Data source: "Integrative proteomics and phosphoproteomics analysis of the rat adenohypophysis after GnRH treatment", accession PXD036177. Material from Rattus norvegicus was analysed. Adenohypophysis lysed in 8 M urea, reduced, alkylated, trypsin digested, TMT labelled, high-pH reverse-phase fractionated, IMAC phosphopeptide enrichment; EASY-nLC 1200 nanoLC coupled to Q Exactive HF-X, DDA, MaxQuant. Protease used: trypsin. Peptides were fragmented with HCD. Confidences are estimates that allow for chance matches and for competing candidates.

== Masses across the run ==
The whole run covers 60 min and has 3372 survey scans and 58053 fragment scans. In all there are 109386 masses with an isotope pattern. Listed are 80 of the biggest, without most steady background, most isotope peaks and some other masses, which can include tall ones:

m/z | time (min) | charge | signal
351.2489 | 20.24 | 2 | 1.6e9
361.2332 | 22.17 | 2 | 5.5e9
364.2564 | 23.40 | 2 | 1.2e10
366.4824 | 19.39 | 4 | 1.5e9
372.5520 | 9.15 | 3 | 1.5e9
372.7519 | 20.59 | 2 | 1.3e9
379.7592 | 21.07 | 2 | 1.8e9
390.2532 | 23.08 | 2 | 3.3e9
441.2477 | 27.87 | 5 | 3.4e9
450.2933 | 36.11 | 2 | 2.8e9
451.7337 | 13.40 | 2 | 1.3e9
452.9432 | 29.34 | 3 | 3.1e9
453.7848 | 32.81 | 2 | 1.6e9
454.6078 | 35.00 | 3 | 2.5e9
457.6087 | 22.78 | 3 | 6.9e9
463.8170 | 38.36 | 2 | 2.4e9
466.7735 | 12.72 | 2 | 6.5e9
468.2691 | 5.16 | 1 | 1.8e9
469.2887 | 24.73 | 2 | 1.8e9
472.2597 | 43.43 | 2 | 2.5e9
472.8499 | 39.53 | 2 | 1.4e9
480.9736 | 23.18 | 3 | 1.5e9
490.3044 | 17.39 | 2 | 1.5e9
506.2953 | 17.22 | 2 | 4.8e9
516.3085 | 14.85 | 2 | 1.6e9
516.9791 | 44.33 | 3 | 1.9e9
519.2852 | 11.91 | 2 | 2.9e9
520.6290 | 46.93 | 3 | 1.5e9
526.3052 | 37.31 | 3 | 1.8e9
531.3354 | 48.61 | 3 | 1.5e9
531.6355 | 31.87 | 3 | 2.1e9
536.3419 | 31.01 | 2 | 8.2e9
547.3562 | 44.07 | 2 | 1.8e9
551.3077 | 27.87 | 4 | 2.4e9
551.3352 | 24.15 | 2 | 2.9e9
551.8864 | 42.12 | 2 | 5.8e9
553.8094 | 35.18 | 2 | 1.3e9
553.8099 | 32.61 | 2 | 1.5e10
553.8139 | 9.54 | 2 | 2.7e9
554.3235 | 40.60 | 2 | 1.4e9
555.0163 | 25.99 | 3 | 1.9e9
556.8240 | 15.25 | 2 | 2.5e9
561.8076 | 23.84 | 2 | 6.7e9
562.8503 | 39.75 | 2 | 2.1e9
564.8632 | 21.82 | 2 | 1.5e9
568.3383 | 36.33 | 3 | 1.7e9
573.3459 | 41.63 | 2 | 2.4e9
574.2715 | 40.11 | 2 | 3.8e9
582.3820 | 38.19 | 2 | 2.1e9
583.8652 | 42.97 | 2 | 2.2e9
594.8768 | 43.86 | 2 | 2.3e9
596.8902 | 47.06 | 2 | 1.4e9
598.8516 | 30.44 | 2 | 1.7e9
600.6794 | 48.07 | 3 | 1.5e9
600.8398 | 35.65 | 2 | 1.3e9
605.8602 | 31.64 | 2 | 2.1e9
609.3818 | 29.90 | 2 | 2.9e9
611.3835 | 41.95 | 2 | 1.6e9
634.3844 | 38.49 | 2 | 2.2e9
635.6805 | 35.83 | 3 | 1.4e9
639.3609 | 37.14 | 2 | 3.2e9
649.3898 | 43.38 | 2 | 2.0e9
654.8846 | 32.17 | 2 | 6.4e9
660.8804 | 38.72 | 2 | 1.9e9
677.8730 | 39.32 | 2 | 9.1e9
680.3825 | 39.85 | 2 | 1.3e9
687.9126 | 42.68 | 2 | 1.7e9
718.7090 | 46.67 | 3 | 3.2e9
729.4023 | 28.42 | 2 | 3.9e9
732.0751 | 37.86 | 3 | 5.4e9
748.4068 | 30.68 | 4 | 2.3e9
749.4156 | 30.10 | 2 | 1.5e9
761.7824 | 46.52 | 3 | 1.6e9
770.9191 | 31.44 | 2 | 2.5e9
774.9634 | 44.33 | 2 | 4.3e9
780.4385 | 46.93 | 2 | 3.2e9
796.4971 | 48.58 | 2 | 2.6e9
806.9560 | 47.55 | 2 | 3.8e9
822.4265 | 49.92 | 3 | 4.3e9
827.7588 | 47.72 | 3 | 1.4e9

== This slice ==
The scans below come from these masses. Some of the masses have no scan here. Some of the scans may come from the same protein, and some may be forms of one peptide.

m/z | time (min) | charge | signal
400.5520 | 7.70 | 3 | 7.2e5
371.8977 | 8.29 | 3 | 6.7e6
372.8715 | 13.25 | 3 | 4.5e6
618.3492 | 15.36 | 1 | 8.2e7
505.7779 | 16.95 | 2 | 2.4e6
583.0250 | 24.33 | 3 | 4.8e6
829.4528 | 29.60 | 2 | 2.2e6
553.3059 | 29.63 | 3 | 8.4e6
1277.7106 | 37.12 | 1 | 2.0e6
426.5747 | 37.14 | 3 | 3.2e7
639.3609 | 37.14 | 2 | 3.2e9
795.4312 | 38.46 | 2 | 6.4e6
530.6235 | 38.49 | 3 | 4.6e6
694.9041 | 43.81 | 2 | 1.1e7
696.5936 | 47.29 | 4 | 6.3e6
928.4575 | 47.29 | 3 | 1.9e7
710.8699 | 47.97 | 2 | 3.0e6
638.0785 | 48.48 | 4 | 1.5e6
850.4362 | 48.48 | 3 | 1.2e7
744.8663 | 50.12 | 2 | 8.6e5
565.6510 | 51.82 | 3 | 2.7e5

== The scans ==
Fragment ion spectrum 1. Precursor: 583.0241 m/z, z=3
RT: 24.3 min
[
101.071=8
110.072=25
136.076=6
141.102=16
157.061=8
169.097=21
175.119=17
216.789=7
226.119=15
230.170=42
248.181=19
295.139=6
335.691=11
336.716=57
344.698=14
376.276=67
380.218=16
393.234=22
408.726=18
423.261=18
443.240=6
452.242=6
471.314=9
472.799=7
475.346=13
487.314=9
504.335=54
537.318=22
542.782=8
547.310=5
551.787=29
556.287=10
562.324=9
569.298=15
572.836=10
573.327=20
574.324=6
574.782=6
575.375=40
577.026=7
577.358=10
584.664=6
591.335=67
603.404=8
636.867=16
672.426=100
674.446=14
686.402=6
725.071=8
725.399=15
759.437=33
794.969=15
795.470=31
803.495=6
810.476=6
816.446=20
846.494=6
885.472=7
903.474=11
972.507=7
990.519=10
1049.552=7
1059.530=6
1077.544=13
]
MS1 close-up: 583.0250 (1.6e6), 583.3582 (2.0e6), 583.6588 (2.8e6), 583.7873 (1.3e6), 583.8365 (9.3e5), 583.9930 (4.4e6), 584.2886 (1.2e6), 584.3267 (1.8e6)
Top candidate: [TMT6plex]-K[TMT6plex]EEVEAQVK[TMT6plex]
Certainty: secure, 99%
Source protein: Unk like zinc finger (Unkl, D4A3S7)
Identified fragments: 376.276 y1 | 230.170 whole tag | 393.234 y5-H2O++ | 537.318 b5++ | 423.261 b3++ | 636.867 b7++ | 674.446 y4 | 475.346 y2 | 577.358 p-NH3+++ | 572.836 b6++ | 101.071 imm Q | 603.404 y3 | 577.026 p-H2O+++ | 472.799 b4++ | 686.402 b8++ | 803.495 y5
Probably mixed in: [TMT6plex]-YPTPAGSSSPAQK[TMT6plex], charge 3, m/z 583.66; its peaks: 504.335 y2 | 575.375 y3 | 591.335 b3 | 672.426 y4 | 816.446 b6 | 846.494 y6 | 990.519 b8 | 1077.544 b9

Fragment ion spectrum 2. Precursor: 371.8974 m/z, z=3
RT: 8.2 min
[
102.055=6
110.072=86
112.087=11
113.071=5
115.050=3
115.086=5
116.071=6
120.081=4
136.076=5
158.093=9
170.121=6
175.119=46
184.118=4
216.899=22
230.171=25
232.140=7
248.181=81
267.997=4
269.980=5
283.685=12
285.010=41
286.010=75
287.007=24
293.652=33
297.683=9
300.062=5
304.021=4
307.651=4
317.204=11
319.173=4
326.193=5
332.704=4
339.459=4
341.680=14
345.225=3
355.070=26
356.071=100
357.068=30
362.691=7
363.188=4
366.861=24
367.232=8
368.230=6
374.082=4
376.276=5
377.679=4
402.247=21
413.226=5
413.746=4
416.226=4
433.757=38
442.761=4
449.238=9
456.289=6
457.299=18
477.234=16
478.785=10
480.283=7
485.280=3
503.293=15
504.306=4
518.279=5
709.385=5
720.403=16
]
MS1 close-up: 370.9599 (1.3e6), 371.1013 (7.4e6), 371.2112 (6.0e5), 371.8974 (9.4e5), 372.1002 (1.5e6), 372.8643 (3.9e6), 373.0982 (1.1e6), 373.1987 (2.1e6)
Top candidate: no peptide assigned

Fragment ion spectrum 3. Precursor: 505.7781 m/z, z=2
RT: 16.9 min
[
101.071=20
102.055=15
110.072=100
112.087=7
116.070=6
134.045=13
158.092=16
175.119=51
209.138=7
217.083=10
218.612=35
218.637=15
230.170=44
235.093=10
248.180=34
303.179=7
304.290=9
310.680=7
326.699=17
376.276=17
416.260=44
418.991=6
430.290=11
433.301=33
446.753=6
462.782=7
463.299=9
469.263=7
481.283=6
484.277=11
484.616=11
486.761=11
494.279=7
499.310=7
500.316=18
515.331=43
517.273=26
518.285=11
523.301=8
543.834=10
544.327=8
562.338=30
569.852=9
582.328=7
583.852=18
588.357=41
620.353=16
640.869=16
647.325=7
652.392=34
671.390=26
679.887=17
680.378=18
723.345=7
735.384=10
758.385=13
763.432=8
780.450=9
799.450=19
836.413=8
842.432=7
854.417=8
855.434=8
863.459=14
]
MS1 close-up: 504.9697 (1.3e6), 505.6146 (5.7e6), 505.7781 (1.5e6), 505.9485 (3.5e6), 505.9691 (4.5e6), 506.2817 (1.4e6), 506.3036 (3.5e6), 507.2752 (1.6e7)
Top candidate: unknown
Part of the spectrum fits: [TMT6plex]-TVSAM[Oxidation]QHVLQR, charge 3, m/z 505.62; its peaks: 175.119 y1 | 303.179 y2 | 416.260 y3 | 430.290 b2 | 515.331 y4 | 588.357 b4 | 652.392 y5 | 780.450 y6

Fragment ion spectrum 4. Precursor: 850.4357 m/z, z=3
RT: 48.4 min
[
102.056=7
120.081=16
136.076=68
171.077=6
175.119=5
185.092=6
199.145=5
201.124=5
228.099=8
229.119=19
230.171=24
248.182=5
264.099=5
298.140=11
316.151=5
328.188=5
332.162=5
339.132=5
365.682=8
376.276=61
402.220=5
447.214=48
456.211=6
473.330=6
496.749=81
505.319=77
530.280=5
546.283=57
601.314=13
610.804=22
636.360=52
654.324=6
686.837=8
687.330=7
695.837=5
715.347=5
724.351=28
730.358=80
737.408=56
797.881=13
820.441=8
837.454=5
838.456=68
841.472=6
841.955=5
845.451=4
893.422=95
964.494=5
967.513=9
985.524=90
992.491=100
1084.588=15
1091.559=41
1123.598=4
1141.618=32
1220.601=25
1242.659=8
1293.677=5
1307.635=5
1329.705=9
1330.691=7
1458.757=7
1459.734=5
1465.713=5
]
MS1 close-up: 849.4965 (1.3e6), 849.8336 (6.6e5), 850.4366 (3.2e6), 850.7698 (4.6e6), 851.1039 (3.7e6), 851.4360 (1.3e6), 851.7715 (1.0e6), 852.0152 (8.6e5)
Top candidate: [TMT6plex]-GDAGAEYVVESTGVFTTMEK[TMT6plex]
Certainty: secure, 99%
Source protein: Glyceraldehyde-3-phosphate dehydrogenase (Gapdh, P04797)
Identified fragments: 992.491 b8 | 893.422 b7 | 985.524 y6 | 730.358 b6 | 505.319 y2 | 136.076 imm Y | 838.456 y5 | 376.276 y1 | 737.408 y4 | 636.360 y3 | 1091.559 b9 | 1141.618 y8 | 1220.601 b10 | 230.171 whole tag | 229.119 VE internal | 120.081 imm F | 1084.588 y7 | 601.314 b5 | 298.140 VES-H2O internal | 1329.705 y10 | 967.513 y6-H2O | 1242.659 y9 | 820.441 y5-H2O | 102.056 imm E | 1307.635 b11 | 530.280 b4 | 316.151 VES internal | 199.145 VV internal | 328.188 VVE internal | 1465.713 b13 | 964.494 a8 | 402.220 b2 | 201.124 VE-CO internal | 1123.598 y8-H2O

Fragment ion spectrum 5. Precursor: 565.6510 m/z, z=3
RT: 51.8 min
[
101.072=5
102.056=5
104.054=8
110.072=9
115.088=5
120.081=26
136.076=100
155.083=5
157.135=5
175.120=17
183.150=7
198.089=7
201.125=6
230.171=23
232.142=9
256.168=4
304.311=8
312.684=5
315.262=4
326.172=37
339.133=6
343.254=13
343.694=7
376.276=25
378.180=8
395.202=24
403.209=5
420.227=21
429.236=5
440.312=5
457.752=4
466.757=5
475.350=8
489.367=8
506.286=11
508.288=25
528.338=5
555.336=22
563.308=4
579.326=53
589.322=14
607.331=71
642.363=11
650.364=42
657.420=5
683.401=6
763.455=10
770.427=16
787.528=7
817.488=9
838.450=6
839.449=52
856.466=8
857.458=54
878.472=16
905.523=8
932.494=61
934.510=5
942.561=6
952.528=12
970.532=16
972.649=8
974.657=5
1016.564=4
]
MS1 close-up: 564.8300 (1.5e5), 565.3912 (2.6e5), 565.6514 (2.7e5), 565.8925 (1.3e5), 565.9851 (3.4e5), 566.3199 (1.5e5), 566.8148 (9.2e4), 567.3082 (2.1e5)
Top candidate: [TMT6plex]-FETPLDLAALYGR
Certainty: secure, 99%
Source protein: Ankyrin repeat and sterile alpha motif domain containing 1A (Anks1a, A0A8I6AJG9)
Identified fragments: 136.076 imm Y | 607.331 b3 | 932.494 b6 | 579.326 y5 | 650.364 y6 | 326.172 PLD internal | 120.081 imm F | 508.288 y4 | 395.202 y3 | 230.171 whole tag | 175.120 y1 | 878.472 y8 | 589.322 b3-H2O | 506.286 b2 | 763.455 y7 | 232.142 y2 | 378.180 y3-NH3 | 102.056 imm E | 256.168 LAA internal

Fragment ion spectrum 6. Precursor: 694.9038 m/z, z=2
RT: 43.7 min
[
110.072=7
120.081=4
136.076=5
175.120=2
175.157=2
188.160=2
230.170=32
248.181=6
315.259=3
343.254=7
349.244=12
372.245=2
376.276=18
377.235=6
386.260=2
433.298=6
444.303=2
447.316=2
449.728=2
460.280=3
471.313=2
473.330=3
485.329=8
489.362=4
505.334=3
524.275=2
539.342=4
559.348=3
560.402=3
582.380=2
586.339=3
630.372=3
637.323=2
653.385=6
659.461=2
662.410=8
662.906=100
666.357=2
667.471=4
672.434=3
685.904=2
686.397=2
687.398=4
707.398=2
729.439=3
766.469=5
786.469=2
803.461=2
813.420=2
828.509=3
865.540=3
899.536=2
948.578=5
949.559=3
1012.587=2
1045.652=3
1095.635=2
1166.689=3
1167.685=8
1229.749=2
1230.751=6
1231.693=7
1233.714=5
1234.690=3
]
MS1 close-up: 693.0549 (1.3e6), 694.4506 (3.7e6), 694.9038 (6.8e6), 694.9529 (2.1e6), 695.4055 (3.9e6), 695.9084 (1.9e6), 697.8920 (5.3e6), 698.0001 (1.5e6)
Top candidate: [TMT6plex]-FM[Oxidation]VLNYK[TMT6plex]
Certainty: secure, 99%
Source protein: Prostaglandin reductase 2 (Ptgr2, Q5BK81)
Identified fragments: 662.906 p-CH4SO++ | 230.170 whole tag | 376.276 y1 | 349.244 a1 | 377.235 b1 | 653.385 y3 | 766.469 y4 | 948.578 y6-CH4SO | 136.076 imm Y | 120.081 imm F | 539.342 y2 | 672.434 b4-CH4SO | 460.280 b2-CH4SO | 559.348 b3-CH4SO | 865.540 y5 | 685.904 p-H2O++ | 686.397 p-NH3++ | 1012.587 y6 | 524.275 b2 | 786.469 b5-CH4SO

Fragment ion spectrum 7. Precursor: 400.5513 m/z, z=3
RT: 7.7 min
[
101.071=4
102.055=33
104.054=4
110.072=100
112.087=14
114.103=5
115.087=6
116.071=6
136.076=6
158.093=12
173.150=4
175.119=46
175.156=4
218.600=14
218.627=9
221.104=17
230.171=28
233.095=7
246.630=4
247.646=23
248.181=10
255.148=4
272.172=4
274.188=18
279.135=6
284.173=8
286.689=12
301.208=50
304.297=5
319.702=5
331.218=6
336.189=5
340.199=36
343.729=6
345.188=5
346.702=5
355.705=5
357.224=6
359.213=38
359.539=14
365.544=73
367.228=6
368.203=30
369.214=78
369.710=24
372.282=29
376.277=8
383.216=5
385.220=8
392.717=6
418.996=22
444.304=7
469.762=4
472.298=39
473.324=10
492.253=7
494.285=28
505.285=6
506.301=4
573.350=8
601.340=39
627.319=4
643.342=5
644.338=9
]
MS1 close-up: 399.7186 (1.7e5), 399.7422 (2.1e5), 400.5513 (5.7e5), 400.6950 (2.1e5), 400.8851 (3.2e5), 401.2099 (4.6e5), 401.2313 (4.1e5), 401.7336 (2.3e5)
Top candidate: unassigned

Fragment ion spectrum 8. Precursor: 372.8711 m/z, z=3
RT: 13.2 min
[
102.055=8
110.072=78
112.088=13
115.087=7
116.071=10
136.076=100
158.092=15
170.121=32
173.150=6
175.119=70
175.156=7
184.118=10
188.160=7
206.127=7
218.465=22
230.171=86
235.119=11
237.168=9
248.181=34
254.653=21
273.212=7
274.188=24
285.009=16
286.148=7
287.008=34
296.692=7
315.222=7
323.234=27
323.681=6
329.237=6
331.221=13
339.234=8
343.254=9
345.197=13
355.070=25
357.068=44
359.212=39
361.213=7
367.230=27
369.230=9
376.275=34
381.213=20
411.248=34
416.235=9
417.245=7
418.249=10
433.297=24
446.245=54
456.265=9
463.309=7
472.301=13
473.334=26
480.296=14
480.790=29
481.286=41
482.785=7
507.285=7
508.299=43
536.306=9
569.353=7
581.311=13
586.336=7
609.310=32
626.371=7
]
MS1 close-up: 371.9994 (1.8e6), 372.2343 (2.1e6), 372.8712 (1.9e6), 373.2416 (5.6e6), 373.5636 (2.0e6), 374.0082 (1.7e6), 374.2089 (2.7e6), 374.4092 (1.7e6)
Top candidate: [TMT6plex]-ESYPHVR
Certainty: secure, 98%
Source protein: Perilipin (Plin3, A0A8I6A147)
Identified fragments: 136.076 imm Y | 230.171 whole tag | 110.072 imm H | 175.119 y1 | 446.245 b2 | 508.299 y4 | 359.212 b1 | 411.248 y3 | 609.310 b3 | 274.188 y2 | 254.653 y4++ | 158.092 y1-NH3 | 112.088 imm R-NH3 | 581.311 a3 | 331.221 a1 | 235.119 PH internal | 418.249 a2 | 102.055 imm E | 206.127 y3++

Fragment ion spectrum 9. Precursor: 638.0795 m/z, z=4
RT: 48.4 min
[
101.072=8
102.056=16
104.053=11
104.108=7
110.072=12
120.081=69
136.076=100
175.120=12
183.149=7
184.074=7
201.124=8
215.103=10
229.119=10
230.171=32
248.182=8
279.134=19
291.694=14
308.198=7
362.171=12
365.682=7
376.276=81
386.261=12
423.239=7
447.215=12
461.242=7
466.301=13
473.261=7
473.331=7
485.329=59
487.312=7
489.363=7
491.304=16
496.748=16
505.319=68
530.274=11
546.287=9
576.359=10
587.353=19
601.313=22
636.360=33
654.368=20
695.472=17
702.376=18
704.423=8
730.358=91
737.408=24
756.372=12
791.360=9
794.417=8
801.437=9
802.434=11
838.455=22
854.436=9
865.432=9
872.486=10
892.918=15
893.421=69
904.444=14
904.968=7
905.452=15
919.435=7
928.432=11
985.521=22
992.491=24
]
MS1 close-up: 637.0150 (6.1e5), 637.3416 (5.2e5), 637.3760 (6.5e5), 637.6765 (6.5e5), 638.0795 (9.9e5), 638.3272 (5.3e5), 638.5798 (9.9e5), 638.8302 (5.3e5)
Same neutral mass as scan 4, at another charge and at about the same time. Shared peaks include scan 4's b7, b8, y1, y2, y3, y4, y5 and y6.
Top candidate: [TMT6plex]-GDAGAEYVVESTGVFTTMEK[TMT6plex]
Certainty: secure, 99%
Source protein: Glyceraldehyde-3-phosphate dehydrogenase (Gapdh, P04797)
Identified fragments: 136.076 imm Y | 730.358 b6 | 376.276 y1 | 120.081 imm F | 893.421 b7 | 505.319 y2 | 636.360 y3 | 230.171 whole tag | 992.491 b8 | 737.408 y4 | 838.455 y5 | 985.521 y6 | 601.313 b5 | 102.056 imm E | 530.274 b4 | 104.053 imm M | 229.119 VE internal | 865.432 a7 | 201.124 VE-CO internal | 473.261 b3 | 487.312 y2-H2O

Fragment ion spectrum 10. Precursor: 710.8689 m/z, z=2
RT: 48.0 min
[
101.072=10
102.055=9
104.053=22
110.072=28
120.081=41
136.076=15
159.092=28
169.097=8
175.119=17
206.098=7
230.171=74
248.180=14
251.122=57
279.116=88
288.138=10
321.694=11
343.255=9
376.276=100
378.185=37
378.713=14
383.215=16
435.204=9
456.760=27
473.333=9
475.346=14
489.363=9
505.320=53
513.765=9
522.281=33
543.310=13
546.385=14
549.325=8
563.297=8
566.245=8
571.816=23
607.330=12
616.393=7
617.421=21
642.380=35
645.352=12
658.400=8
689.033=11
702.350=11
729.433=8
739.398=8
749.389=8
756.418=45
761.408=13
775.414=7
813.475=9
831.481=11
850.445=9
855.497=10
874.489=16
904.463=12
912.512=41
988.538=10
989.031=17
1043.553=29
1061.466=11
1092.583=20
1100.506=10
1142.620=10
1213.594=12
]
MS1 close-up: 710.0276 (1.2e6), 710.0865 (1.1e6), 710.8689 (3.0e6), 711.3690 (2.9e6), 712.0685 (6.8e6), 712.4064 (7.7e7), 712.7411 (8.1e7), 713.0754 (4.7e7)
Top candidate: MFVMGVNHEK[TMT6plex]
Certainty: secure, 99%
Source protein: Glyceraldehyde-3-phosphate dehydrogenase (Gapdh, P04797)
Identified fragments: 376.276 y1 | 279.116 b2 | 230.171 whole tag | 251.122 a2 | 505.320 y2 | 756.418 y4 | 120.081 imm F | 912.512 y6 | 378.185 b3 | 642.380 y3 | 522.281 y7++ | 1043.553 y7 | 110.072 imm H | 456.760 y6++ | 571.816 y8++ | 104.053 imm M | 645.352 y9++ | 702.350 p-NH3++ | 855.497 y5 | 288.138 VMG internal | 1142.620 y8 | 435.204 FVMG internal | 513.765 y7-NH3++ | 102.055 imm E | 566.245 b5 | 739.398 y4-NH3 | 563.297 y8-NH3++

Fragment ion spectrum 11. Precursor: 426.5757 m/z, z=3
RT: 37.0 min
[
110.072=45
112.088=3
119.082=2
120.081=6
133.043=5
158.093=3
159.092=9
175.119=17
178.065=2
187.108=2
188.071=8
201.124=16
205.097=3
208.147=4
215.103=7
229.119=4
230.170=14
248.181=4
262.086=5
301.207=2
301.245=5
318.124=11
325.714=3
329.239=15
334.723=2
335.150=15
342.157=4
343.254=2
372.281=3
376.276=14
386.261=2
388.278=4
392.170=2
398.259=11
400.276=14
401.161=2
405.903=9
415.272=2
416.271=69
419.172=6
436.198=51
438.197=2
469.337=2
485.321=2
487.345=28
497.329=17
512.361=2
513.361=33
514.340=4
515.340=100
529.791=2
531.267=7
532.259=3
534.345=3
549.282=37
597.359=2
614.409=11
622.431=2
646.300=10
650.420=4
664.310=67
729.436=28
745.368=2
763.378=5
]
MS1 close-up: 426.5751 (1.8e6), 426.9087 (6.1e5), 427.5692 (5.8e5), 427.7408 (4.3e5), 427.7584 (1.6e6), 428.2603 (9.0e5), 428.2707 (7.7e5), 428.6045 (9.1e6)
Top candidate: [TMT6plex]-VSVVDLTC[Carbamidomethyl]R
Certainty: secure, 99%
Source protein: Glyceraldehyde-3-phosphate dehydrogenase (Gapdh, P04797) (or a close relative)
Identified fragments: 515.340 b3 | 416.271 b2 | 664.310 y5 | 436.198 y3 | 549.282 y4 | 729.436 b5 | 487.345 a3 | 175.119 y1 | 497.329 b3-H2O | 201.124 DL-CO internal | 329.239 b1 | 335.150 y2 | 230.170 whole tag | 398.259 b2-H2O | 318.124 y2-NH3 | 614.409 b4 | 646.300 y5-H2O | 531.267 y4-H2O | 215.103 VD internal | 419.172 y3-NH3 | 763.378 y6 | 301.245 a1 | 262.086 TC[Carbamidomethyl] internal | 133.043 imm C(cam) | 388.278 a2 | 229.119 DL internal | 158.093 y1-NH3 | 532.259 y4-NH3 | 112.088 imm R-NH3 | 745.368 y6-H2O | 187.108 SV internal

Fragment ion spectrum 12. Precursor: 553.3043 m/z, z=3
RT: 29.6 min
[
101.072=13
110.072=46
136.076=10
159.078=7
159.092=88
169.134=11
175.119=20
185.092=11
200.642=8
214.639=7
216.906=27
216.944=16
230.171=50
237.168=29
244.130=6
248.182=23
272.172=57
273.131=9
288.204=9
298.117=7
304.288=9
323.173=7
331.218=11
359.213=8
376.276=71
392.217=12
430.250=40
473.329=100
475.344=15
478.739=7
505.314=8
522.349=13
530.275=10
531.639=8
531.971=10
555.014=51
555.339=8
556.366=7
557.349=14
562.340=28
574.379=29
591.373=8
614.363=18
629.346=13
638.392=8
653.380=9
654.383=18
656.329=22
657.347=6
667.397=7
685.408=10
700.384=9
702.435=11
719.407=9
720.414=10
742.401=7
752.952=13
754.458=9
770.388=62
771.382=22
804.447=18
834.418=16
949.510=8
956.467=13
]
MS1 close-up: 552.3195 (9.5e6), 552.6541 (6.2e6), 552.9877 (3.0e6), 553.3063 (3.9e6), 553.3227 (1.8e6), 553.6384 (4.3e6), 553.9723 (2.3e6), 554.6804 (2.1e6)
Top candidate: [TMT6plex]-EAPENWQTPK[TMT6plex]
Certainty: secure, 99%
Source protein: Small ribosomal subunit protein mS38 (Aurkaip1, F7EYT4)
Identified fragments: 473.329 y2 | 159.092 imm W | 376.276 y1 | 770.388 b5 | 230.171 whole tag | 430.250 b2 | 237.168 y2++ | 574.379 y3 | 557.349 y3-NH3 | 956.467 b6 | 101.072 imm Q | 702.435 y4 | 331.218 a1 | 685.408 y4-NH3 | 359.213 b1 | 556.366 y3-H2O

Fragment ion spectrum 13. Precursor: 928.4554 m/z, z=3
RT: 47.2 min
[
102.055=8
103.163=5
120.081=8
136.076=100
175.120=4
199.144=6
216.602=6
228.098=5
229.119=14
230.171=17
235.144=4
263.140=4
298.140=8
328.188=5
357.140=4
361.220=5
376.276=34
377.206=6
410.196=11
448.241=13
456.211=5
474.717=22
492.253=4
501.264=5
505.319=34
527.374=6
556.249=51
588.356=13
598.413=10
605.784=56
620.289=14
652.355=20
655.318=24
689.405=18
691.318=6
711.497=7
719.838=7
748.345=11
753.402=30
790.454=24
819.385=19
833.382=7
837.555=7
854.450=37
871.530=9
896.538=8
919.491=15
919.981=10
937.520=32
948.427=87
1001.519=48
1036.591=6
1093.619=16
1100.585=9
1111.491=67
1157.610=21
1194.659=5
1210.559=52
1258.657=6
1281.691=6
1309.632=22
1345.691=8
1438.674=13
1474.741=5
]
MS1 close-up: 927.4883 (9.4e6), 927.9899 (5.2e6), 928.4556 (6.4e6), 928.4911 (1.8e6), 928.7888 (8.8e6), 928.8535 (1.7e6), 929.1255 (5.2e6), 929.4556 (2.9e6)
Top candidate: [TMT6plex]-WGDAGAEYVMESTGVFTTM[Oxidation]EK[TMT6plex]
Certainty: probable, 90%
Source protein: a variant or close relative of Glyceraldehyde-3-phosphate dehydrogenase (Gapdh, P04797)
Identified fragments: 136.076 imm Y | 1001.519 y6 | 854.450 y5 | 376.276 y1 | 505.319 y2 | 937.520 y6-CH4SO | 753.402 y4 | 790.454 y5-CH4SO | 1157.610 y8 | 652.355 y3 | 689.405 y4-CH4SO | 230.171 whole tag | 1093.619 y8-CH4SO | 588.356 y3-CH4SO | 1100.585 y7 | 102.055 imm E | 120.081 imm F | 1345.691 y10 | 1036.591 y7-CH4SO | 1281.691 y10-CH4SO | 377.206 y4++ | 1258.657 y9 | 1474.741 y11 | 501.264 y6++ | 1194.659 y9-CH4SO | 492.253 y6-H2O++

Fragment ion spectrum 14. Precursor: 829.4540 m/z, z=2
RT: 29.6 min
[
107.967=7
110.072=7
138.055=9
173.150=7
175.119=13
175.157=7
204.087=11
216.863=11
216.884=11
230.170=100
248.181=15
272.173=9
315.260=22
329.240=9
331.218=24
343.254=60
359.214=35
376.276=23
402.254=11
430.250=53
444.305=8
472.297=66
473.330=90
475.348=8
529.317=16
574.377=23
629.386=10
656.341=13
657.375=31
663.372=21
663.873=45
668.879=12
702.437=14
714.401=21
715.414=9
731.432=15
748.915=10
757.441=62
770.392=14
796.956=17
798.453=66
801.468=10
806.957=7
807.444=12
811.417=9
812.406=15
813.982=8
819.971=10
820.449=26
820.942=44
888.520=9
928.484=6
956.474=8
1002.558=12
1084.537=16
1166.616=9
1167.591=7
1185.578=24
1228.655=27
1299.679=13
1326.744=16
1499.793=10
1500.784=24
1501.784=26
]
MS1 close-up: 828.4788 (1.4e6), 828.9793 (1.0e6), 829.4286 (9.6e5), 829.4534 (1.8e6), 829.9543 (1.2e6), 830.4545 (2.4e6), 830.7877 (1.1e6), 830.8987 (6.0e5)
The same neutral mass as scan 12, in a different charge state and at about the same time. The peaks in common include that scan's b1, b2, b5, b6, y1, y2, y3 and y4.
Top candidate: [TMT6plex]-EAPENWQTPK[TMT6plex]
Certainty: secure, 99%
Source protein: Small ribosomal subunit protein mS38 (Aurkaip1, F7EYT4)
Identified fragments: 230.170 whole tag | 473.330 y2 | 430.250 b2 | 820.942 p-NH3++ | 359.214 b1 | 1228.655 y8 | 820.449 p-H2O++ | 331.218 a1 | 1185.578 b8 | 574.377 y3 | 376.276 y1 | 1084.537 b7 | 702.437 y4 | 770.392 b5 | 656.341 b4 | 1299.679 y9 | 1002.558 y6 | 402.254 a2 | 888.520 y5 | 956.474 b6

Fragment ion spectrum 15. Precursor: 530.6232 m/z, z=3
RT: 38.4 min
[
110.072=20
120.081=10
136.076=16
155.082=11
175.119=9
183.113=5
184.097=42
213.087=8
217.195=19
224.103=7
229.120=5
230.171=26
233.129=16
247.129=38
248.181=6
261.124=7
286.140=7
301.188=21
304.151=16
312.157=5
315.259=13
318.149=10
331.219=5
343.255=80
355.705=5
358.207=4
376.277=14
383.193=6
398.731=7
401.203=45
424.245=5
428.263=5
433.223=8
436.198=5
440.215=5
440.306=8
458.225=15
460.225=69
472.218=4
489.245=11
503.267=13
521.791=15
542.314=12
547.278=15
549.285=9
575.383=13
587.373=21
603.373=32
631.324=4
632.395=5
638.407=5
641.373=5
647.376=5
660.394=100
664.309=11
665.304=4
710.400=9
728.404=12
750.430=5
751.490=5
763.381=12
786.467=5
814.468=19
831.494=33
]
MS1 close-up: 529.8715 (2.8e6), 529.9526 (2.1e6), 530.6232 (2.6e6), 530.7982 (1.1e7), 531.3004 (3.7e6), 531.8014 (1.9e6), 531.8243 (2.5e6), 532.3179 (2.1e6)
Against scan 11, this peptide measures about 312.14 Da heavier. The peaks in common include that scan's y1, y3, y4, y5 and y6. Moved by the same mass: that scan's b1 to 641.373 (b4 here), b2 to 728.404 (b5 here).
Top candidate: [TMT6plex]-TPNVSVVDLTC[Carbamidomethyl]R
Certainty: probable, 90%
Source protein: Glyceraldehyde-3-phosphate dehydrogenase (Gapdh, P04797) (or a close relative)
Identified fragments: 230.171 whole tag | 728.404 b5 | 542.314 b3 | 763.381 y6 | 664.309 y5 | 710.400 b5-H2O | 175.119 y1 | 549.285 y4 | 641.373 b4 | 331.219 b1 | 436.198 y3 | 428.263 b2

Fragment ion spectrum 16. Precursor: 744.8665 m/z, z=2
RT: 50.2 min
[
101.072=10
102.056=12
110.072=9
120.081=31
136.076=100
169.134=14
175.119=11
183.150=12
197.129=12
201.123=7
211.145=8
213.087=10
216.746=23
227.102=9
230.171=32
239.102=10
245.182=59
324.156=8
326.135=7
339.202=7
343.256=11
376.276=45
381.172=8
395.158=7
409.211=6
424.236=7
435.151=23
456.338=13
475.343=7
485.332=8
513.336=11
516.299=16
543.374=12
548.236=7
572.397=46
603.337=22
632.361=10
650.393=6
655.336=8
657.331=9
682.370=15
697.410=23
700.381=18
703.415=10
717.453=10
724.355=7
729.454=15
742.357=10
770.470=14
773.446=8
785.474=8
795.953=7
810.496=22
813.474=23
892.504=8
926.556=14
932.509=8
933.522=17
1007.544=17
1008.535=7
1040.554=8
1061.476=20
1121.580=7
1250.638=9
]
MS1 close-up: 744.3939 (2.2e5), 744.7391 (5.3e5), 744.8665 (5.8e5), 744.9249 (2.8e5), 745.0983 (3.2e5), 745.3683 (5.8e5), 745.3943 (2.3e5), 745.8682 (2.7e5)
Top candidate: [TMT6plex]-LISWYDNEYG
Certainty: probable, 90%
Source protein: Glyceraldehyde-3-phosphate dehydrogenase (Gapdh, P04797)
Identified fragments: 136.076 imm Y | 230.171 whole tag | 1007.544 b6 | 729.454 b4 | 456.338 b2 | 102.056 imm E | 543.374 b3 | 343.256 b1 | 239.102 y2 | 1250.638 b8 | 892.504 b5 | 1121.580 b7

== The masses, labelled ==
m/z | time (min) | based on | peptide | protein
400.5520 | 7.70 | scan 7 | unknown | -
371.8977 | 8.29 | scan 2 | unknown | -
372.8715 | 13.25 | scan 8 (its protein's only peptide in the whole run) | [TMT6plex]-ESYPHVR | Plin3 (rests on one peptide)
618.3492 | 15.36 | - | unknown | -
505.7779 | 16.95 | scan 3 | unknown | -
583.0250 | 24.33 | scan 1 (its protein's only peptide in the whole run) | [TMT6plex]-K[TMT6plex]EEVEAQVK[TMT6plex] | Unkl (rests on one peptide)
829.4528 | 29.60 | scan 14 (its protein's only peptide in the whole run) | [TMT6plex]-EAPENWQTPK[TMT6plex] | Aurkaip1 (rests on one peptide)
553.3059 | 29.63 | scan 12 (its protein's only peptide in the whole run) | [TMT6plex]-EAPENWQTPK[TMT6plex] | Aurkaip1 (rests on one peptide)
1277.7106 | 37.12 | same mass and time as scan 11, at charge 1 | [TMT6plex]-VSVVDLTC[Carbamidomethyl]R | Gapdh (or a close relative)
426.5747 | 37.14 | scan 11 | [TMT6plex]-VSVVDLTC[Carbamidomethyl]R | Gapdh (or a close relative)
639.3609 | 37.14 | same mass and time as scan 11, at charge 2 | [TMT6plex]-VSVVDLTC[Carbamidomethyl]R | Gapdh (or a close relative)
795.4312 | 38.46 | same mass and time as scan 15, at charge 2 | [TMT6plex]-TPNVSVVDLTC[Carbamidomethyl]R | Gapdh (or a close relative)
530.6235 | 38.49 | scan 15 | [TMT6plex]-TPNVSVVDLTC[Carbamidomethyl]R | Gapdh (or a close relative)
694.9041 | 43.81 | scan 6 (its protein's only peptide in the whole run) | [TMT6plex]-FM[Oxidation]VLNYK[TMT6plex] | Ptgr2 (rests on one peptide)
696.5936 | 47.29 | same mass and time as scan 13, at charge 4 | [TMT6plex]-WGDAGAEYVMESTGVFTTM[Oxidation]EK[TMT6plex] | a variant or close relative of Gapdh
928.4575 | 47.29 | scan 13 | [TMT6plex]-WGDAGAEYVMESTGVFTTM[Oxidation]EK[TMT6plex] | a variant or close relative of Gapdh
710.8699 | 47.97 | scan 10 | MFVMGVNHEK[TMT6plex] | Gapdh
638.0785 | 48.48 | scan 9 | [TMT6plex]-GDAGAEYVVESTGVFTTMEK[TMT6plex] | Gapdh
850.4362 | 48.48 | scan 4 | [TMT6plex]-GDAGAEYVVESTGVFTTMEK[TMT6plex] | Gapdh
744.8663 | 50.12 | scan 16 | [TMT6plex]-LISWYDNEYG | Gapdh
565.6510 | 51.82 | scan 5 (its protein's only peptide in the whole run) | [TMT6plex]-FETPLDLAALYGR | Anks1a (rests on one peptide)

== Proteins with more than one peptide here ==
- Scans 4, 9, 10, 11, 13, 15 and 16: 6 peptides of Glyceraldehyde-3-phosphate dehydrogenase (Gapdh, P04797) or of its close relatives.